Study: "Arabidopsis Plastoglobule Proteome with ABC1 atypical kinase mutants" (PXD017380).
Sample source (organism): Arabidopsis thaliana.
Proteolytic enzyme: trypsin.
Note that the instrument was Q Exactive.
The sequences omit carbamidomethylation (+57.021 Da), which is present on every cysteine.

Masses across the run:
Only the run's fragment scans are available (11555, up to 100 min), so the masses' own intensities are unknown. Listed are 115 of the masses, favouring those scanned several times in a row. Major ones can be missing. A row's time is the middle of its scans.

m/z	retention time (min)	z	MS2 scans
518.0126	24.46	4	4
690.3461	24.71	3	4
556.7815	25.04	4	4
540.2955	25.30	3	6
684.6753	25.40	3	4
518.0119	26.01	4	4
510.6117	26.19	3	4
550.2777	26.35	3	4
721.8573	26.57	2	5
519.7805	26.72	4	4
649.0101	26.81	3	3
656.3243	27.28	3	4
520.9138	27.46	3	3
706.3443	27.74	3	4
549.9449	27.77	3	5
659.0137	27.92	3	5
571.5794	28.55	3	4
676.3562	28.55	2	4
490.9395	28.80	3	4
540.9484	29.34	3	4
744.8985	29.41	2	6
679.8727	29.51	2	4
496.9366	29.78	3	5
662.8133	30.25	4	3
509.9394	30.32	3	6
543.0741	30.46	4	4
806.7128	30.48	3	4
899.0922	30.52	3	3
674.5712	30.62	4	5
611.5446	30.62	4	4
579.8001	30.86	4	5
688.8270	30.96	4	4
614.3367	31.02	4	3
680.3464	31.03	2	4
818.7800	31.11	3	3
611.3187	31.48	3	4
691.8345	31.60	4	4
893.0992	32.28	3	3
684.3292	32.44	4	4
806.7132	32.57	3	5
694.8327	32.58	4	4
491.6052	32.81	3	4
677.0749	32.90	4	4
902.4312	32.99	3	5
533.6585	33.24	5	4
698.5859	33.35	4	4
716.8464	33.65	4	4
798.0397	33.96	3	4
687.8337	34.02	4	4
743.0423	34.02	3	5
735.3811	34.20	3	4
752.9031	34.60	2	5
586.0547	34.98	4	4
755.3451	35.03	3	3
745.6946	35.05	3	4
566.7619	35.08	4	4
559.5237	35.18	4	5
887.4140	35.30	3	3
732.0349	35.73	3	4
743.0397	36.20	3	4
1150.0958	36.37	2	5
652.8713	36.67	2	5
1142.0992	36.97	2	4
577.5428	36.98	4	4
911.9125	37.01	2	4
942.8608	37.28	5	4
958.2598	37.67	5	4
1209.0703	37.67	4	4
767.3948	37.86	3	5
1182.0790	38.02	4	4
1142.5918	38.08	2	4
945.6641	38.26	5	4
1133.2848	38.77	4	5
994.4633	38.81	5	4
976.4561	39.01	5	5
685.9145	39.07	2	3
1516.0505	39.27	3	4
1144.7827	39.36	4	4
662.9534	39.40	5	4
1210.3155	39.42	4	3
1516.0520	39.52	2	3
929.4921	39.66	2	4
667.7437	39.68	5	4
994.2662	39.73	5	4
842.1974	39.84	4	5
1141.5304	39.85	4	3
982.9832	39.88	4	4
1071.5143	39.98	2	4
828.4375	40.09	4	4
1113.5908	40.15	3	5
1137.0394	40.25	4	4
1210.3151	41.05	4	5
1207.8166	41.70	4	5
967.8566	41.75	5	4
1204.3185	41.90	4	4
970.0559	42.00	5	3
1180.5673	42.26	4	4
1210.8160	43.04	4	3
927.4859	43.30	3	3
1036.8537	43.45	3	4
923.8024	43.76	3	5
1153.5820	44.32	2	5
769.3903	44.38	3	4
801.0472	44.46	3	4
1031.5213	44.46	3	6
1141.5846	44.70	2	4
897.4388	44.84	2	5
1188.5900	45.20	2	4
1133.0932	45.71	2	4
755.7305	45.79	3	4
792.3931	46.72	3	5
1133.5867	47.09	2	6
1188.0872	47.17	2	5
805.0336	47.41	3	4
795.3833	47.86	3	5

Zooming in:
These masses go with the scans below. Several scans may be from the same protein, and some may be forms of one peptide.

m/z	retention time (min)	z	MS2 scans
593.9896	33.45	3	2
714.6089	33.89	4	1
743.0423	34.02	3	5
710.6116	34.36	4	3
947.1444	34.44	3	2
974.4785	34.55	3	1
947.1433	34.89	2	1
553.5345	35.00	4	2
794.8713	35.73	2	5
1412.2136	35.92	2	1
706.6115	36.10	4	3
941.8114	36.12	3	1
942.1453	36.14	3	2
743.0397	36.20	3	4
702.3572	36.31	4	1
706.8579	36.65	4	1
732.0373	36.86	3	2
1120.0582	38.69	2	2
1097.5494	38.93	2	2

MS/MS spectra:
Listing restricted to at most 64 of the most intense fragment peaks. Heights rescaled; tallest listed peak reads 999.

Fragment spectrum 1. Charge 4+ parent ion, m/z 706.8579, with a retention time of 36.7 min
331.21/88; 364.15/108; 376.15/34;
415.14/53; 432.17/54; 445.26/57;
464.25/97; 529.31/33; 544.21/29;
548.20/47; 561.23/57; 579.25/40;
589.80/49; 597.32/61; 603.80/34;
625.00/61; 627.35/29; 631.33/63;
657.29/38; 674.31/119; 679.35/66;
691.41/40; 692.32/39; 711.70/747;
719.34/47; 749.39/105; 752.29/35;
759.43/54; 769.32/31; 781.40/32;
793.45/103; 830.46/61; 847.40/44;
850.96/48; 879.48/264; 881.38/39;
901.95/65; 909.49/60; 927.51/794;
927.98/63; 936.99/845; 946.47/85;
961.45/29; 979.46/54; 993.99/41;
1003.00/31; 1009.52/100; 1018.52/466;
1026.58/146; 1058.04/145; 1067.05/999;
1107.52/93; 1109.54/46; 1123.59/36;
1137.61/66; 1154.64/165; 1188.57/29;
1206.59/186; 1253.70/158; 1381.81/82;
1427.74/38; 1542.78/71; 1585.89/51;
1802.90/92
Peptide: TNTDFLPYN[Deamidated]GDGFKVQVPAKWNPSK
Est. probability: 99%
Source protein: Oxygen-evolving enhancer protein 2-1, chloroplastic (PSBP1, Q42029)
Annotated peaks:
376.15 → PYN[Deamidated] internal
415.14 → b4-NH3
432.17 → b4
464.25 → y8(2+)
529.31 → y14(3+)
548.20 → PYN[Deamidated]GD internal
561.23 → b5-H2O
579.25 → b5
597.32 → PAKWN internal
625.00 → y17(3+)
627.35 → y11(2+)
631.33 → y5
674.31 → b6-H2O
679.35 → y18(3+)
691.41 → y12(2+)
692.32 → b6
711.70 → y19(3+)
749.39 → y20(3+)
759.43 → y6
793.45 → y14(2+)
830.46 → y7
850.96 → y15(2+)
879.48 → y16(2+)
909.49 → y8-H2O
927.51 → y8
927.98 → y17-H2O(2+)
936.99 → y17(2+)
1009.52 → y18-H2O(2+)
1018.52 → y18(2+)
1026.58 → y9
1058.04 → y19-H2O(2+)
1067.05 → y19(2+)
1123.59 → y20(2+)
1137.61 → y10-NH3
1154.64 → y10
1253.70 → y11
1381.81 → y12
1585.89 → y14

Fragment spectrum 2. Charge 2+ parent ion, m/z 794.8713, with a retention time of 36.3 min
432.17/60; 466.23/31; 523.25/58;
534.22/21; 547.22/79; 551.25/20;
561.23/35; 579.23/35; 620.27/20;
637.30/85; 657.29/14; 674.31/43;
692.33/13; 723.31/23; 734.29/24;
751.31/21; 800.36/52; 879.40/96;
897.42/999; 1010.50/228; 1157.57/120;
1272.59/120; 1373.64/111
Compared with scan 1, the neutral mass is about 1235.67 Da lighter. Shared peaks include scan 1's b4, b5 and b6.
Peptide: TNTDFLPYNGDGFK
Est. probability: 99%
Source protein: Oxygen-evolving enhancer protein 2-1, chloroplastic (PSBP1, Q42029)
Annotated peaks:
432.17 → b4
466.23 → y4
523.25 → y5
547.22 → PYNGD internal
561.23 → b5-H2O
579.23 → b5
620.27 → y6-NH3
637.30 → y6
674.31 → b6-H2O
692.33 → b6
800.36 → y7
879.40 → y8-H2O
897.42 → y8
1010.50 → y9
1157.57 → y10
1272.59 → y11
1373.64 → y12

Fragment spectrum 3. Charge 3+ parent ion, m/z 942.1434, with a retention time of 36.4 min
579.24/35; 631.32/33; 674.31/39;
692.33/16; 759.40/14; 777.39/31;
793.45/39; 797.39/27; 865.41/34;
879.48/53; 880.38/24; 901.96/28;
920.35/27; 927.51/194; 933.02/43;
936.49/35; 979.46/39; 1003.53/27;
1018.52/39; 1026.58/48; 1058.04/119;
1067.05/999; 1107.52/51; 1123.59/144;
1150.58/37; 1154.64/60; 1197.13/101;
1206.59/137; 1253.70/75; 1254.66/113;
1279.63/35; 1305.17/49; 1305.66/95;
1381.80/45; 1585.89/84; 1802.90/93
The same neutral mass as scan 1, at another charge and at about the same time. Shared peaks include that scan's y11, y12, y14, y14(2+), y16(2+), y18(2+), y19(2+) and y20(2+).
Peptide: TNTDFLPYN[Deamidated]GDGFKVQVPAKWNPSK
Est. probability: 95%
Source protein: Oxygen-evolving enhancer protein 2-1, chloroplastic (PSBP1, Q42029)
Annotated peaks:
579.24 → b5
631.32 → y5
674.31 → b6-H2O
692.33 → b6
793.45 → y14(2+)
879.48 → y16(2+)
927.51 → y8
1018.52 → y18(2+)
1026.58 → y9
1058.04 → y19-H2O(2+)
1067.05 → y19(2+)
1123.59 → y20(2+)
1154.64 → y10
1197.13 → y21(2+)
1253.70 → y11
1254.66 → y22(2+)
1305.17 → y23(2+)
1381.80 → y12
1585.89 → y14

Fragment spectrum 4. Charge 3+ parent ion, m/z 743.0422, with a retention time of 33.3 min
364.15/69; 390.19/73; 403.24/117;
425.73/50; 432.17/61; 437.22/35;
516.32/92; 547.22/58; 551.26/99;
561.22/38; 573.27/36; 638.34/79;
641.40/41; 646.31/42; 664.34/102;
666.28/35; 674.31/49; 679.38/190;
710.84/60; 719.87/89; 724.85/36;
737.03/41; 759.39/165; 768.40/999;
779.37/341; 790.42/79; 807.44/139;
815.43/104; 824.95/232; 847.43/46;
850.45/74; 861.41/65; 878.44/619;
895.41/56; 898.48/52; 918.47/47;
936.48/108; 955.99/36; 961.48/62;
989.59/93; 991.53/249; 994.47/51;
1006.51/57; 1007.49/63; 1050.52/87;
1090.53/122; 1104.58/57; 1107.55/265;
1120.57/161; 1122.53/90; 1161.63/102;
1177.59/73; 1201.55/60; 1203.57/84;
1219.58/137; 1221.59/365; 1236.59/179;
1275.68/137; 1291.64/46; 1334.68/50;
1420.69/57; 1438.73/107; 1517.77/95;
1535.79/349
Peptide: unknown

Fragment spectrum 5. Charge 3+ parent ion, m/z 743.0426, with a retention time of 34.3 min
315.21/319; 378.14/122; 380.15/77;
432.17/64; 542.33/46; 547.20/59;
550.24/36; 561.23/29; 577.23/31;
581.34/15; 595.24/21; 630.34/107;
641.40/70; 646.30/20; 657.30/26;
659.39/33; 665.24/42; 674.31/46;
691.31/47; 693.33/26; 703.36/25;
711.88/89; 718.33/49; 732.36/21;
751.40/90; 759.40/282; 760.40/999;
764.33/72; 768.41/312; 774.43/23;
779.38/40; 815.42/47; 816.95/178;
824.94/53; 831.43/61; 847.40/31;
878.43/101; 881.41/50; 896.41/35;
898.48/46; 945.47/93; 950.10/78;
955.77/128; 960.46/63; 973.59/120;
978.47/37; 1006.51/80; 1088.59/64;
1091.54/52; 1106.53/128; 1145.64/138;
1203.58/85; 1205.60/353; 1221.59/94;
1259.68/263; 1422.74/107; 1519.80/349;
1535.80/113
Peptide: TNTDFLP[Oxidation]YNGDGFKVQVPAK
Est. probability: 25%
Source protein: Oxygen-evolving enhancer protein 2-1, chloroplastic (PSBP1, Q42029), if the peptide is right
Annotated peaks:
315.21 → y3
432.17 → b4
542.33 → y5
561.23 → b5-H2O
630.34 → y12(2+)
641.40 → y6
674.31 → b6-H2O
703.36 → y13-NH3(2+)
711.88 → y13(2+)
759.40 → y14-H2O(2+)
768.41 → y14(2+)
824.94 → y15(2+)
898.48 → y16(2+)
973.59 → y9
1006.51 → y18(2+)
1088.59 → y10
1145.64 → y11
1259.68 → y12
1422.74 → y13
1535.80 → y14

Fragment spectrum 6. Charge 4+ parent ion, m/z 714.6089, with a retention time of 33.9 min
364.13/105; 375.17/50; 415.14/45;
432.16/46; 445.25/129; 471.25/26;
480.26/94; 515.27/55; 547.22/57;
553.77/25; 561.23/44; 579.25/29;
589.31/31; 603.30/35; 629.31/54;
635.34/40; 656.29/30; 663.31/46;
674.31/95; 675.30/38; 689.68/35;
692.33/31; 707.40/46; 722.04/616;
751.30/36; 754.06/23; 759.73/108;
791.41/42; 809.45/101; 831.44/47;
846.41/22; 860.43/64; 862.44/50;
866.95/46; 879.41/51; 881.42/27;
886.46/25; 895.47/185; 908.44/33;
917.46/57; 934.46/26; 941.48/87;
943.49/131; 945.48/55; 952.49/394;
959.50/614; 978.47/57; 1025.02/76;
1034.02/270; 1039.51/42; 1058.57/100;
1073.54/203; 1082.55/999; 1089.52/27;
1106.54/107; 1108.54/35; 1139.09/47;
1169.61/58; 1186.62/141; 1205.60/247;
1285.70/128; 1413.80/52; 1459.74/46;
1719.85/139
Compared with scan 3, the neutral mass is about 31.00 Da heavier. The peaks in common include scan 3's b5 and b6. Shifted by that mass, divided by the ion's charge: scan 3's y18(2+) to 1034.02, y19(2+) to 1082.55, y20(2+) to 1139.09.
Peptide: TNTDFLPYNGDGFKVQVPAKW[Dioxidation]NPSK
Est. probability: 90%
Source protein: Oxygen-evolving enhancer protein 2-1, chloroplastic (PSBP1, Q42029)
Annotated peaks:
375.17 → PYN internal
415.14 → b4-NH3
445.25 → y4
471.25 → y8-H2O(2+)
480.26 → y8(2+)
515.27 → PAKW[Dioxidation] internal
547.22 → PYNGD internal
561.23 → b5-H2O
579.25 → b5
629.31 → PAKW[Dioxidation]N internal
635.34 → y17(3+)
663.31 → y5
674.31 → b6-H2O
675.30 → b6-NH3
689.68 → y18(3+)
692.33 → b6
707.40 → y12(2+)
722.04 → y19(3+)
759.73 → y20(3+)
791.41 → y6
809.45 → y14(2+)
862.44 → y7
866.95 → y15(2+)
886.46 → y16-H2O(2+)
895.47 → y16(2+)
941.48 → y8-H2O
943.49 → y17-H2O(2+)
952.49 → y17(2+)
959.50 → y8
1025.02 → y18-H2O(2+)
1034.02 → y18(2+)
1058.57 → y9
1073.54 → y19-H2O(2+)
1082.55 → y19(2+)
1139.09 → y20(2+)
1169.61 → y10-NH3
1186.62 → y10
1285.70 → y11
1413.80 → y12

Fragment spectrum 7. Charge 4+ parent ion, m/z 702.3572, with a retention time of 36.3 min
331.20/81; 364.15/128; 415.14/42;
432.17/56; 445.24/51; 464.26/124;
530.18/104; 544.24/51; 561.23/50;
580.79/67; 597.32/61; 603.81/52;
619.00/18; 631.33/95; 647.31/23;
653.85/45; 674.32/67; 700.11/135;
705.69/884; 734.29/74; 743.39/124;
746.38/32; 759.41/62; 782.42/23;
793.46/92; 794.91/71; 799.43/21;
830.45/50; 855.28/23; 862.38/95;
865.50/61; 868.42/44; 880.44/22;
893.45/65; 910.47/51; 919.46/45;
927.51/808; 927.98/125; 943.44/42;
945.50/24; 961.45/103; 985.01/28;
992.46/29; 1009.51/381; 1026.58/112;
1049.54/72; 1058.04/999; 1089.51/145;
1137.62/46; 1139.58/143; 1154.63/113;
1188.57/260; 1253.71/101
Compared with scan 1, this peptide measures about 18.00 Da lighter. Recurring here: scan 1's y5, y7, y8, y8(2+), y9, y10, y11 and y14(2+). Shifted by that mass, divided by the ion's charge: scan 1's y17(2+) to 927.98, y17(3+) to 619.00, y18(2+) to 1009.51, y19(2+) to 1058.04, y19(3+) to 705.69.
Peptide: TNTDFLPYN[Ammonia-loss]GDGFKVQVPAKWNPSK
Est. probability: 70%
Source protein: Oxygen-evolving enhancer protein 2-1, chloroplastic (PSBP1, Q42029), if the peptide is right
Annotated peaks:
331.20 → y3
364.15 → TDF internal
415.14 → b4-NH3
432.17 → b4
445.24 → y4
464.26 → y8(2+)
561.23 → b5-H2O
597.32 → PAKWN internal
619.00 → y17(3+)
631.33 → y5
674.32 → b6-H2O
705.69 → y19(3+)
743.39 → y20(3+)
759.41 → y6
793.46 → y14(2+)
830.45 → y7
910.47 → y8-NH3
919.46 → y17-NH3(2+)
927.51 → y8
927.98 → y17(2+)
1009.51 → y18(2+)
1026.58 → y9
1049.54 → y19-NH3(2+)
1058.04 → y19(2+)
1137.62 → y10-NH3
1154.63 → y10
1253.71 → y11

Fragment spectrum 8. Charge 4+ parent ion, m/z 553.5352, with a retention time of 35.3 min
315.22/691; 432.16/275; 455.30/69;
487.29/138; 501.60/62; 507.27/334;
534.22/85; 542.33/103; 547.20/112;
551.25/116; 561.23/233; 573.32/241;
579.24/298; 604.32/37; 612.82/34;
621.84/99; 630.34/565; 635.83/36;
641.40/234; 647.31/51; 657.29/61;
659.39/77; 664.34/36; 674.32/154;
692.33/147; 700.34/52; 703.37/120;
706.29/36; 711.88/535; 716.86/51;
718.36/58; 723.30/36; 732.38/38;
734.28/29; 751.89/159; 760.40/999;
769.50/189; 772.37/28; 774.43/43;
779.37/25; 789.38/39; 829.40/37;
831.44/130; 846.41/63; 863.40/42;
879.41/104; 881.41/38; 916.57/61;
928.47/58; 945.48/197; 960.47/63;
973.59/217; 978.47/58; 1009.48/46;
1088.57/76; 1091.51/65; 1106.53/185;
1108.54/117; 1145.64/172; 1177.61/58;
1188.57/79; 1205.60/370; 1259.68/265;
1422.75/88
Relative to scan 2, the neutral mass is about 622.38 Da heavier. The peaks in common include that scan's b5 and b6. Moved by the same mass: scan 2's y5 to 1145.64 (y11 here), y6 to 1259.68 (y12 here), y7 to 1422.75 (y13 here).
Peptide: TNTDFLPYNGDGFKVQVPAK
Est. probability: 99%
Source protein: Oxygen-evolving enhancer protein 2-1, chloroplastic (PSBP1, Q42029)
Annotated peaks:
455.30 → KVQV internal
487.29 → y9(2+)
507.27 → y14(3+)
542.33 → y5
551.25 → a5
561.23 → b5-H2O
573.32 → y11(2+)
579.24 → b5
621.84 → y12-NH3(2+)
630.34 → y12(2+)
641.40 → y6
674.32 → b6-H2O
692.33 → b6
703.37 → y13-NH3(2+)
711.88 → y13(2+)
751.89 → y14-NH3(2+)
760.40 → y14(2+)
769.50 → y7
789.38 → b7
916.57 → y8
973.59 → y9
1145.64 → y11
1259.68 → y12
1422.75 → y13

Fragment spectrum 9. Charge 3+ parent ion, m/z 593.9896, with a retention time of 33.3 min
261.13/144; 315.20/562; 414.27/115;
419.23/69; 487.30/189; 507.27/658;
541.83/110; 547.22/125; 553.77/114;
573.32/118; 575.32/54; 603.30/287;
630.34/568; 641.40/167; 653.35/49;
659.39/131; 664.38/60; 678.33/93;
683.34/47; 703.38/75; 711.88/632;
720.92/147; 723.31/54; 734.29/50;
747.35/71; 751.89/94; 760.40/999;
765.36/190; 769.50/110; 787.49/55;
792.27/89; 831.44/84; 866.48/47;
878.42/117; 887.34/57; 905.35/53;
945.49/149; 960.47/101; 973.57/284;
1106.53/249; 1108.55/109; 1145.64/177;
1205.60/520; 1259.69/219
Compared with scan 8, the neutral mass is about 431.16 Da lighter. Shared peaks include that scan's y9(2+), y11, y11(2+), y12, y12(2+), y13(2+), y14(2+) and y14(3+).
Peptide: FLPYNGDGFKVQVPAK
Est. probability: 99%
Source protein: Oxygen-evolving enhancer protein 2-1, chloroplastic (PSBP1, Q42029)
Annotated peaks:
315.20 → y3
414.27 → y4
487.30 → y9(2+)
507.27 → y14(3+)
547.22 → PYNGD internal
573.32 → y11(2+)
630.34 → y12(2+)
641.40 → y6
711.88 → y13(2+)
751.89 → y14-NH3(2+)
760.40 → y14(2+)
769.50 → y7
973.57 → y9
1145.64 → y11
1259.69 → y12

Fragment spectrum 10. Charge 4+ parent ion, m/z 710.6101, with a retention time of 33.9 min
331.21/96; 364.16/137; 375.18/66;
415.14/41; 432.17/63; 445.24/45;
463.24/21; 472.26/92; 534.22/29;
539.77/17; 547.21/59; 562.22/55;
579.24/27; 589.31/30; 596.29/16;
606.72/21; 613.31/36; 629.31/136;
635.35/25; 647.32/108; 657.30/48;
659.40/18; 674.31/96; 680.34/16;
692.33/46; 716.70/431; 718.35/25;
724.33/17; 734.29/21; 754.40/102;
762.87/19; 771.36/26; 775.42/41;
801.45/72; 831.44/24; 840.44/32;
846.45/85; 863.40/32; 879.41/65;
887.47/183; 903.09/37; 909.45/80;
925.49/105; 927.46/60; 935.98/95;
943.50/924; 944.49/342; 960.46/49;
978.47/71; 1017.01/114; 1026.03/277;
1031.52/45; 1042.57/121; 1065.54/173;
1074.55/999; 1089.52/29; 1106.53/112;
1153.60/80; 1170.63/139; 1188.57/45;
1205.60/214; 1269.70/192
Against scan 3, this peptide measures about 15.00 Da heavier. The peaks in common include scan 3's b5 and b6. Moved by the same mass, divided by the ion's charge: that scan's y18(2+) to 1026.03, y19(2+) to 1074.55.
Peptide: TNTDFLPYNGDGFKVQVPAKW[Oxidation]NPSK
Est. probability: 85%
Source protein: Oxygen-evolving enhancer protein 2-1, chloroplastic (PSBP1, Q42029)
Annotated peaks:
364.16 → TDF internal
432.17 → b4
445.24 → y4
463.24 → y8-H2O(2+)
472.26 → y8(2+)
547.21 → PYNGD internal
562.22 → b5-NH3
579.24 → b5
613.31 → PAKW[Oxidation]N internal
629.31 → y5-H2O
635.35 → y11(2+)
647.32 → y5
674.31 → b6-H2O
692.33 → b6
716.70 → y19(3+)
754.40 → y20(3+)
771.36 → b7-H2O
775.42 → y6
801.45 → y14(2+)
846.45 → y7
887.47 → y16(2+)
925.49 → y8-H2O
935.98 → y17-NH3(2+)
943.50 → y8
944.49 → y17(2+)
1017.01 → y18-H2O(2+)
1026.03 → y18(2+)
1042.57 → y9
1065.54 → y19-H2O(2+)
1074.55 → y19(2+)
1153.60 → y10-NH3
1170.63 → y10
1269.70 → y11

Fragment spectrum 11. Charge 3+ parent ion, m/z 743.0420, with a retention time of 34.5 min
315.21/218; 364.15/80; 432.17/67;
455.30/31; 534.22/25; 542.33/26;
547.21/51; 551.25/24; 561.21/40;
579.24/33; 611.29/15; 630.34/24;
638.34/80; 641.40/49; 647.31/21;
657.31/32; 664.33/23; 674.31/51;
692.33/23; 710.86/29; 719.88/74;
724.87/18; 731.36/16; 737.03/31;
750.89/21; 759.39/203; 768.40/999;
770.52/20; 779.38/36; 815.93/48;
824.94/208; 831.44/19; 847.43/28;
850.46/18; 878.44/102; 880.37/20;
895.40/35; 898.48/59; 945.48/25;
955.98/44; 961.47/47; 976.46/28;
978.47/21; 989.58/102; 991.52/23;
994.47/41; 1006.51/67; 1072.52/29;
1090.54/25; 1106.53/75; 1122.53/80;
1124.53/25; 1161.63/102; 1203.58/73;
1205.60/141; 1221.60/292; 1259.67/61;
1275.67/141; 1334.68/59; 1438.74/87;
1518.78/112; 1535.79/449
Peptide: no peptide assigned

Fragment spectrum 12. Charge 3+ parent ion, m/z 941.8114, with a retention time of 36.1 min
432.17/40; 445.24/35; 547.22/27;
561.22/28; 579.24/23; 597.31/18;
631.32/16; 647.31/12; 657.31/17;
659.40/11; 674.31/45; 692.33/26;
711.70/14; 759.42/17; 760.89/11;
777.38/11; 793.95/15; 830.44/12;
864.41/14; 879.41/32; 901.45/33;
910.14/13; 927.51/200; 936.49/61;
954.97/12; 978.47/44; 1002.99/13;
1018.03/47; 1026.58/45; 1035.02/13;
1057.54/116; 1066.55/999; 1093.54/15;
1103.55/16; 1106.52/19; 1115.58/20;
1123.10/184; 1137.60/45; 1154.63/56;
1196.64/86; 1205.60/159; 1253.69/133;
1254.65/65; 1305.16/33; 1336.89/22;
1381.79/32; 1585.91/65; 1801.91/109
Compared with scan 1, this peptide measures about 0.99 Da lighter. Recurring here: that scan's y6, y7, y8, y9, y10, y11, y12 and y14. Moved by the same mass, divided by the ion's charge: scan 1's y17(2+) to 936.49, y18(2+) to 1018.03, y19(2+) to 1066.55, y20(2+) to 1123.10.
Peptide: TNTDFLPYNGDGFKVQVPAKWNPSK
Est. probability: 99%
Source protein: Oxygen-evolving enhancer protein 2-1, chloroplastic (PSBP1, Q42029)
Annotated peaks:
432.17 → b4
445.24 → y4
547.22 → PYNGD internal
561.22 → b5-H2O
579.24 → b5
597.31 → PAKWN internal
631.32 → y5
674.31 → b6-H2O
692.33 → b6
759.42 → y6
830.44 → y7
927.51 → y8
936.49 → y17(2+)
1018.03 → y18(2+)
1026.58 → y9
1057.54 → y19-H2O(2+)
1066.55 → y19(2+)
1123.10 → y20(2+)
1137.60 → y10-NH3
1154.63 → y10
1196.64 → y21(2+)
1253.69 → y11
1381.79 → y12
1585.91 → y14

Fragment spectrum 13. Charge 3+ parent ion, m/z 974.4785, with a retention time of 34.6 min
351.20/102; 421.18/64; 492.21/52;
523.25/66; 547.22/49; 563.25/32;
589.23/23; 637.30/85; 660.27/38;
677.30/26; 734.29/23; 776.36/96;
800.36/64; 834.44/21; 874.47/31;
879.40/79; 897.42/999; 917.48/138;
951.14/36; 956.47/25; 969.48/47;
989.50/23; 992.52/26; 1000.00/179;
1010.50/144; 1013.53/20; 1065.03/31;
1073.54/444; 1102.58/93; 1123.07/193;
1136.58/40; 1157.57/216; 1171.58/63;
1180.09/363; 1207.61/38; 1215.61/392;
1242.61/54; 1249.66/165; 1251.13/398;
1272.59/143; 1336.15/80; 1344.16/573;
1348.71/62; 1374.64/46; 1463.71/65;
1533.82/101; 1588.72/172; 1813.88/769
Against scan 2, this peptide measures about 1332.69 Da heavier. Shared peaks include that scan's y5, y6, y7, y8, y9, y10 and y11.
Peptide: AYGEAANVFGKPKTNTDFLPYNGDGFK
Est. probability: 99%
Source protein: Oxygen-evolving enhancer protein 2-1, chloroplastic (PSBP1, Q42029)
Annotated peaks:
351.20 → y3
492.21 → b5
523.25 → y5
547.22 → PYNGD internal
563.25 → b6
637.30 → y6
677.30 → b7
776.36 → b8
800.36 → y7
879.40 → y8-H2O
897.42 → y8
956.47 → b18(2+)
1000.00 → y18(2+)
1010.50 → y9
1065.03 → y19-NH3(2+)
1073.54 → y19(2+)
1123.07 → y20(2+)
1157.57 → y10
1171.58 → y21-NH3(2+)
1180.09 → y21(2+)
1215.61 → y22(2+)
1242.61 → y23-NH3(2+)
1251.13 → y23(2+)
1272.59 → y11
1344.16 → y25(2+)
1588.72 → y14
1813.88 → y16

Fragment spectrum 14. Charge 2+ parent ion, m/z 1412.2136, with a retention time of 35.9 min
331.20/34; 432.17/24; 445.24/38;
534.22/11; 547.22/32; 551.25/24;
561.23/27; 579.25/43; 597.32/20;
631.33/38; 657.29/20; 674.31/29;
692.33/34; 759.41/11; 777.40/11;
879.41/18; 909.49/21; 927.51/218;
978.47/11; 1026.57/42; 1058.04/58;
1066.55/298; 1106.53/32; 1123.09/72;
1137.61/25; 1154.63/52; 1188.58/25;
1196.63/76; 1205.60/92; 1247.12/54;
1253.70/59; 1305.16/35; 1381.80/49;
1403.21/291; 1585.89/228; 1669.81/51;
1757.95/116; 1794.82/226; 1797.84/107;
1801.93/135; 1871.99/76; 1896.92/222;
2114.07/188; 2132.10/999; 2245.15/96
The same neutral mass as scan 12, at another charge and at about the same time. The peaks in common include that scan's y9, y10, y11, y12, y14, y19(2+), y20(2+) and y21(2+).
Peptide: TNTDFLPYNGDGFKVQVPAKWNPSK
Est. probability: 99%
Source protein: Oxygen-evolving enhancer protein 2-1, chloroplastic (PSBP1, Q42029)
Annotated peaks:
331.20 → y3
432.17 → b4
445.24 → y4
547.22 → PYNGD internal
551.25 → a5
561.23 → b5-H2O
579.25 → b5
597.32 → PAKWN internal
631.33 → y5
674.31 → b6-H2O
692.33 → b6
759.41 → y6
909.49 → y8-H2O
927.51 → y8
1026.57 → y9
1058.04 → y19-NH3(2+)
1066.55 → y19(2+)
1123.09 → y20(2+)
1137.61 → y10-NH3
1154.63 → y10
1196.63 → y21(2+)
1247.12 → b22(2+)
1253.70 → y11
1381.80 → y12
1403.21 → p-H2O(2+)
1585.89 → y14
1669.81 → b15
1757.95 → y16
1797.84 → b16
1871.99 → y17
1896.92 → b17
2114.07 → y19-H2O
2132.10 → y19
2245.15 → y20

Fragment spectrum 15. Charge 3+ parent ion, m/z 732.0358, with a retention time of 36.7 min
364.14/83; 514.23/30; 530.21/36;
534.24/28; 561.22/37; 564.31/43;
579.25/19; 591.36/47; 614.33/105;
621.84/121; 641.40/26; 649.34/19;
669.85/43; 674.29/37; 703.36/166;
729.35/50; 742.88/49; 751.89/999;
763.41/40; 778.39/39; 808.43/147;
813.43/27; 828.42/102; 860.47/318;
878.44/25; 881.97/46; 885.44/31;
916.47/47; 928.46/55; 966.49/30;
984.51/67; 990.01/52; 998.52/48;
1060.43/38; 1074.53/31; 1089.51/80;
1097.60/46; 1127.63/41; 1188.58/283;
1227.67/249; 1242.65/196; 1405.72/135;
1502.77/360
Peptide: TNTDFLPYN[Ammonia-loss]GDGFKVQVPAK
Est. probability: 40%
Source protein: Oxygen-evolving enhancer protein 2-1, chloroplastic (PSBP1, Q42029), if the peptide is right
Annotated peaks:
564.31 → y11-H2O(2+)
579.25 → b5
621.84 → y12(2+)
641.40 → y6
703.36 → y13(2+)
742.88 → y14-H2O(2+)
751.89 → y14(2+)
808.43 → y15(2+)
881.97 → y16(2+)
990.01 → y18(2+)
1127.63 → y11-H2O
1242.65 → y12
1405.72 → y13
1502.77 → y14

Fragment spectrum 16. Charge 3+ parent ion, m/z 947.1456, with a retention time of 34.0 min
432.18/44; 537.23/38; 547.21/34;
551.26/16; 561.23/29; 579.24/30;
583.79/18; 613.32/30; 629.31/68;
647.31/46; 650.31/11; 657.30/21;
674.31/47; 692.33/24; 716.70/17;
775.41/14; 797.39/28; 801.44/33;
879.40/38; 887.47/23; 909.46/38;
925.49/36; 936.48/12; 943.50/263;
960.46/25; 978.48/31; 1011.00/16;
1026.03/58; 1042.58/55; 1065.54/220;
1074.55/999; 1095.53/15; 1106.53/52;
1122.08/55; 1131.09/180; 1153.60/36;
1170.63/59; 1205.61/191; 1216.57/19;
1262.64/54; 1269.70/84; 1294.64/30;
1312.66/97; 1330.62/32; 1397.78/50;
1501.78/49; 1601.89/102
The same neutral mass as scan 10, in a different charge state and at about the same time. Shared peaks include scan 10's y8, y9, y10, y11, y14(2+), y16(2+), y18(2+) and y19(2+).
Peptide: TNTDFLPYNGDGFKVQVPAKW[Oxidation]NPSK
Est. probability: 55%
Alternative assignments: TNTDFLPYNGDGFKVQVPAKWNP[Oxidation]SK, probability 15%
Too few site-determining ions to place the modification firmly.
Source protein: Oxygen-evolving enhancer protein 2-1, chloroplastic (PSBP1, Q42029), if the peptide is right
Annotated peaks (top candidate):
432.18 → b4
547.21 → PYNGD internal
561.23 → b5-H2O
579.24 → b5
629.31 → y5-H2O
647.31 → y5
674.31 → b6-H2O
692.33 → b6
775.41 → y6
801.44 → y14(2+)
887.47 → y16(2+)
925.49 → y8-H2O
943.50 → y8
1026.03 → y18(2+)
1042.58 → y9
1065.54 → y19-H2O(2+)
1074.55 → y19(2+)
1122.08 → y20-H2O(2+)
1131.09 → y20(2+)
1153.60 → y10-NH3
1170.63 → y10
1269.70 → y11
1294.64 → b23-H2O(2+)
1312.66 → y23(2+)
1397.78 → y12
1601.89 → y14

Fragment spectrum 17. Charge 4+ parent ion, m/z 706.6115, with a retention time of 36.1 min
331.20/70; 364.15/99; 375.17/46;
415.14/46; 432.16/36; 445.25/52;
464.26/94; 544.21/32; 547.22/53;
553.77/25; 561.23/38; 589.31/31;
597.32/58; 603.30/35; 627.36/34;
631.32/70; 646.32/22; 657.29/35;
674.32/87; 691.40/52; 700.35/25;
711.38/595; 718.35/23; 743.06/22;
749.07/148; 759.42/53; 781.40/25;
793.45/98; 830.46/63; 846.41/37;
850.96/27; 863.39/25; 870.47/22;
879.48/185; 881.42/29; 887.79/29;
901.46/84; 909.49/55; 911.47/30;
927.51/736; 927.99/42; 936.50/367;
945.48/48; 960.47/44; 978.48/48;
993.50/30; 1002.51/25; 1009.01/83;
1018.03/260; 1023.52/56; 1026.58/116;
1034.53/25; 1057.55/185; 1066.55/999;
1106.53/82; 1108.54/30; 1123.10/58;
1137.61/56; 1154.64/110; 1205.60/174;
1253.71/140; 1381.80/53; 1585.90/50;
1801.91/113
Same neutral mass as scan 14, at another charge and at about the same time. Recurring here: scan 14's y8, y9, y10, y11, y12, y14, y19(2+) and y20(2+).
Peptide: TNTDFLPYNGDGFKVQVPAKWNPSK
Est. probability: 99%
Source protein: Oxygen-evolving enhancer protein 2-1, chloroplastic (PSBP1, Q42029)
Annotated peaks:
331.20 → y3
375.17 → PYN internal
445.25 → y4
464.26 → y8(2+)
547.22 → PYNGD internal
561.23 → b5-H2O
597.32 → PAKWN internal
627.36 → y11(2+)
631.32 → y5
674.32 → b6-H2O
691.40 → y12(2+)
711.38 → y19(3+)
749.07 → y20(3+)
759.42 → y6
793.45 → y14(2+)
830.46 → y7
850.96 → y15(2+)
870.47 → y16-H2O(2+)
879.48 → y16(2+)
909.49 → y8-H2O
927.51 → y8
927.99 → y17-NH3(2+)
936.50 → y17(2+)
1009.01 → y18-H2O(2+)
1018.03 → y18(2+)
1026.58 → y9
1057.55 → y19-H2O(2+)
1066.55 → y19(2+)
1123.10 → y20(2+)
1137.61 → y10-NH3
1154.64 → y10
1253.71 → y11
1381.80 → y12
1585.90 → y14

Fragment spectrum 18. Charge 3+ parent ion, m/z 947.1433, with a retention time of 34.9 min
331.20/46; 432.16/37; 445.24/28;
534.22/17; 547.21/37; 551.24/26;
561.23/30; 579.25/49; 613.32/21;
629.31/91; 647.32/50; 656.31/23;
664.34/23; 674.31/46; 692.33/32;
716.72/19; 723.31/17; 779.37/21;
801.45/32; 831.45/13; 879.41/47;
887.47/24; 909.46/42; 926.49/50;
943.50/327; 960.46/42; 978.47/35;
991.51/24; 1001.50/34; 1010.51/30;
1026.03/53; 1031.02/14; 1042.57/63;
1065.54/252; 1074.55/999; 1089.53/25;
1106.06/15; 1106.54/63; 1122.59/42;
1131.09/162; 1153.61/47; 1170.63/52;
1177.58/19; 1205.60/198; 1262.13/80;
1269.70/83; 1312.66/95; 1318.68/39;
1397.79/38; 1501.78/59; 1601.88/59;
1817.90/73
Same neutral mass as scan 10, in a different charge state. Recurring here: scan 10's y8, y9, y10, y11, y14(2+), y16(2+), y18(2+) and y19(2+).
Peptide: TNTDFLPYNGDGFKVQVPAKW[Oxidation]NPSK
Est. probability: 90%
Source protein: Oxygen-evolving enhancer protein 2-1, chloroplastic (PSBP1, Q42029)
Annotated peaks:
331.20 → y3
445.24 → y4
561.23 → b5-H2O
579.25 → b5
629.31 → y5-H2O
647.32 → y5
664.34 → a6
674.31 → b6-H2O
692.33 → b6
801.45 → y14(2+)
887.47 → y16(2+)
926.49 → y8-NH3
943.50 → y8
1026.03 → y18(2+)
1042.57 → y9
1065.54 → y19-H2O(2+)
1074.55 → y19(2+)
1122.59 → y20-NH3(2+)
1131.09 → y20(2+)
1153.61 → y10-NH3
1170.63 → y10
1262.13 → y22(2+)
1269.70 → y11
1312.66 → y23(2+)
1397.79 → y12
1601.88 → y14

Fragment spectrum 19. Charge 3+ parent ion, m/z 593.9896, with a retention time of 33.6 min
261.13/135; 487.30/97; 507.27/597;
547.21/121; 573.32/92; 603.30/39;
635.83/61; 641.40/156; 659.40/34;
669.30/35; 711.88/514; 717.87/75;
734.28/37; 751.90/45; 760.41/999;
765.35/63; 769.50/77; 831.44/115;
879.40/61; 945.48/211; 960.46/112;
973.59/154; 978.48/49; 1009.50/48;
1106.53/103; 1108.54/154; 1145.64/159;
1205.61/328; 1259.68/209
Same precursor as scan 9 and at about the same time. Shared peaks include scan 9's y9, y9(2+), y11, y11(2+), y12, y13(2+), y14(2+) and y14(3+).
Peptide: FLPYNGDGFKVQVPAK
Est. probability: 90%
Source protein: Oxygen-evolving enhancer protein 2-1, chloroplastic (PSBP1, Q42029)
Annotated peaks:
487.30 → y9(2+)
507.27 → y14(3+)
547.21 → PYNGD internal
573.32 → y11(2+)
641.40 → y6
711.88 → y13(2+)
760.41 → y14(2+)
769.50 → y7
973.59 → y9
1145.64 → y11
1259.68 → y12

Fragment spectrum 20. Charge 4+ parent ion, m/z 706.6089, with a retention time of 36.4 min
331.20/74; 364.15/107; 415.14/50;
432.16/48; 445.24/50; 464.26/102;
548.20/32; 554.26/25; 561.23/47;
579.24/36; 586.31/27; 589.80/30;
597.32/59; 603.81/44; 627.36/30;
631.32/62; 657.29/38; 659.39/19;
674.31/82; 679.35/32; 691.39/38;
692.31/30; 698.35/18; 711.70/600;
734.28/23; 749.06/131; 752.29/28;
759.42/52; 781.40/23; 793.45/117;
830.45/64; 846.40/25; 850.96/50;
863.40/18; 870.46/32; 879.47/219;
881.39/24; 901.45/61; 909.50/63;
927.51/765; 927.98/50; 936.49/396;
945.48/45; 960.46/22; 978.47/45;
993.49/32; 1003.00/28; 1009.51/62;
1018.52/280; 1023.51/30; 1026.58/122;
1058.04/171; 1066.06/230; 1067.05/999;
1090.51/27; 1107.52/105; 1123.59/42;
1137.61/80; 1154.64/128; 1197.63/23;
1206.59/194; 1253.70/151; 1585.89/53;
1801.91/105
The same neutral mass as scan 12, in a different charge state and at about the same time. Shared peaks include that scan's y6, y7, y8, y9, y10, y11, y14 and y17(2+).
Peptide: TNTDFLPYNGDGFKVQVPAKWNPSK
Est. probability: 99%
Source protein: Oxygen-evolving enhancer protein 2-1, chloroplastic (PSBP1, Q42029)
Annotated peaks:
331.20 → y3
364.15 → TDF internal
415.14 → b4-NH3
445.24 → y4
464.26 → y8(2+)
561.23 → b5-H2O
579.24 → b5
627.36 → y11(2+)
631.32 → y5
674.31 → b6-H2O
749.06 → y20(3+)
759.42 → y6
793.45 → y14(2+)
830.45 → y7
850.96 → y15(2+)
870.46 → y16-H2O(2+)
879.47 → y16(2+)
909.50 → y8-H2O
927.51 → y8
927.98 → y17-NH3(2+)
936.49 → y17(2+)
1009.51 → y18-NH3(2+)
1026.58 → y9
1058.04 → y19-NH3(2+)
1137.61 → y10-NH3
1154.64 → y10
1253.70 → y11
1585.89 → y14

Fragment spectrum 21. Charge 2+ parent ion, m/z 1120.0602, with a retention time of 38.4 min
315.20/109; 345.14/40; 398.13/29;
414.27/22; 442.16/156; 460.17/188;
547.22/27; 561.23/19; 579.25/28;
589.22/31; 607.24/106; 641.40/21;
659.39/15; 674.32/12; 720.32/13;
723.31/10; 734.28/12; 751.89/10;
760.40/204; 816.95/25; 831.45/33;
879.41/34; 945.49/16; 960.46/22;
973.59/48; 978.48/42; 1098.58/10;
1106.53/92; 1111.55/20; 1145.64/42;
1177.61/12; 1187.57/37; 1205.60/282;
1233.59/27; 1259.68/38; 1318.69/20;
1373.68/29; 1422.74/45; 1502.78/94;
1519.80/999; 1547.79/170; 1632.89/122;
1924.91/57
Against scan 8, this peptide measures about 27.99 Da heavier. The peaks in common include scan 8's y6, y9, y11, y12, y13 and y14(2+). Moved by the same mass: that scan's b5 to 607.24, b6 to 720.32.
Peptide: [Formyl]-TNTDFLPYNGDGFKVQVPAK
Est. probability: 70%
Alternative assignments: TNT[Formyl]DFLPYNGDGFKVQVPAK, probability 10%; T[Formyl]NTDFLPYNGDGFKVQVPAK, probability 10%
Too few site-determining ions to place the modification firmly.
Source protein: Oxygen-evolving enhancer protein 2-1, chloroplastic (PSBP1, Q42029)
Annotated peaks (top candidate):
345.14 → b3
414.27 → y4
442.16 → b4-H2O
460.17 → b4
547.22 → PYNGD internal
579.25 → a5
589.22 → b5-H2O
607.24 → b5
641.40 → y6
720.32 → b6
751.89 → y14-NH3(2+)
760.40 → y14(2+)
816.95 → y15(2+)
973.59 → y9
1111.55 → p-NH3(2+)
1145.64 → y11
1259.68 → y12
1422.74 → y13
1502.78 → y14-NH3
1519.80 → y14
1632.89 → y15
1924.91 → b17

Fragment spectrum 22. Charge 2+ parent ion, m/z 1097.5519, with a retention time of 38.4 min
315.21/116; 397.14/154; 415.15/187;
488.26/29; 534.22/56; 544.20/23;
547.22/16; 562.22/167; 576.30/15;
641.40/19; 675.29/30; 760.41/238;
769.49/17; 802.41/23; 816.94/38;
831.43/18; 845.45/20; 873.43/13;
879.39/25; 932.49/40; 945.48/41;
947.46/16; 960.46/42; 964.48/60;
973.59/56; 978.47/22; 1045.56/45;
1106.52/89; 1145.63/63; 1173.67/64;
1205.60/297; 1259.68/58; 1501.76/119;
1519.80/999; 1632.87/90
Peptide: TN[Ammonia-loss]TDFLPYNGDGFKVQVPAK
Est. probability: 35%
Source protein: Oxygen-evolving enhancer protein 2-1, chloroplastic (PSBP1, Q42029), if the peptide is right
Annotated peaks:
397.14 → b4-H2O
415.15 → b4
534.22 → a5
544.20 → b5-H2O
547.22 → PYNGD internal
562.22 → b5
641.40 → y6
675.29 → b6
760.41 → y14(2+)
769.49 → y7
816.94 → y15(2+)
973.59 → y9
1145.63 → y11
1259.68 → y12
1501.76 → y14-H2O
1519.80 → y14
1632.87 → y15

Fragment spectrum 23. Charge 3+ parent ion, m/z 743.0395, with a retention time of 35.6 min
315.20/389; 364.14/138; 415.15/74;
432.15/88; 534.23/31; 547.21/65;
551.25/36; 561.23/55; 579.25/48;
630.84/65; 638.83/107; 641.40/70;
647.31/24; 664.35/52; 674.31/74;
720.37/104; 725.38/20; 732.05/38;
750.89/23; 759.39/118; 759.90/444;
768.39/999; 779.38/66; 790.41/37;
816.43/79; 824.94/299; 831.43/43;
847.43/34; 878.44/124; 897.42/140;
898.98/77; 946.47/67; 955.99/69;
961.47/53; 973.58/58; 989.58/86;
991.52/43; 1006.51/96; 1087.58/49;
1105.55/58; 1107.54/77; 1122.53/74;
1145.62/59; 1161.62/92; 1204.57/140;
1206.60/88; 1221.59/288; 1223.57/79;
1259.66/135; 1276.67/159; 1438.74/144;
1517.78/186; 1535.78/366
Peptide: TNTDFLP[Oxidation]YNGDGFKVQVPAK
Est. probability: 35%
Source protein: Oxygen-evolving enhancer protein 2-1, chloroplastic (PSBP1, Q42029), if the peptide is right
Annotated peaks:
315.20 → y3
561.23 → b5-H2O
579.25 → b5
641.40 → y6
674.31 → b6-H2O
759.39 → y14-H2O(2+)
768.39 → y14(2+)
824.94 → y15(2+)
955.99 → y17(2+)
973.58 → y9
1006.51 → y18(2+)
1145.62 → y11
1259.66 → y12
1517.78 → y14-H2O
1535.78 → y14

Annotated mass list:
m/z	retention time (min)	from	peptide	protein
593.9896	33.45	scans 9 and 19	FLPYNGDGFKVQVPAK	PSBP1
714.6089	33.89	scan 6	TNTDFLPYNGDGFKVQVPAKW[Dioxidation]NPSK	PSBP1
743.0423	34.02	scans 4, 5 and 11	TNTDFLP[Oxidation]YNGDGFKVQVPAK (only a guess)	PSBP1, if the peptide is right
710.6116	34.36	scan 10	TNTDFLPYNGDGFKVQVPAKW[Oxidation]NPSK	PSBP1
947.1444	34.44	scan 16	TNTDFLPYNGDGFKVQVPAKW[Oxidation]NPSK (uncertain)	PSBP1, if the peptide is right
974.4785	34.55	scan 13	AYGEAANVFGKPKTNTDFLPYNGDGFK	PSBP1
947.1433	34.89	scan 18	TNTDFLPYNGDGFKVQVPAKW[Oxidation]NPSK	PSBP1
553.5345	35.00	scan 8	TNTDFLPYNGDGFKVQVPAK	PSBP1
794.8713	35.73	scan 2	TNTDFLPYNGDGFK	PSBP1
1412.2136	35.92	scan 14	TNTDFLPYNGDGFKVQVPAKWNPSK	PSBP1
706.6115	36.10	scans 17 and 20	TNTDFLPYNGDGFKVQVPAKWNPSK	PSBP1
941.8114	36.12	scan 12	TNTDFLPYNGDGFKVQVPAKWNPSK	PSBP1
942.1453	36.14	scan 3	TNTDFLPYN[Deamidated]GDGFKVQVPAKWNPSK	PSBP1
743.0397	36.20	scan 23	TNTDFLP[Oxidation]YNGDGFKVQVPAK (only a guess)	PSBP1, if the peptide is right
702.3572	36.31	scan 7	TNTDFLPYN[Ammonia-loss]GDGFKVQVPAKWNPSK (uncertain)	PSBP1, if the peptide is right
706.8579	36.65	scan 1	TNTDFLPYN[Deamidated]GDGFKVQVPAKWNPSK	PSBP1
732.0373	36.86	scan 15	TNTDFLPYN[Ammonia-loss]GDGFKVQVPAK (only a guess)	PSBP1, if the peptide is right
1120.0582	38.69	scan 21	[Formyl]-TNTDFLPYNGDGFKVQVPAK (site uncertain)	PSBP1
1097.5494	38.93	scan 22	TN[Ammonia-loss]TDFLPYNGDGFKVQVPAK (only a guess)	PSBP1, if the peptide is right

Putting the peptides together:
- Scans 1, 2, 3, 6, 8, 9, 10, 12, 13, 14, 17, 18, 19, 20 and 21: 5 peptides of Oxygen-evolving enhancer protein 2-1, chloroplastic (PSBP1, Q42029). These scans cover residues 78-115 of its 263 residues. Scans 5, 7, 15, 16, 22 and 23 may belong here too.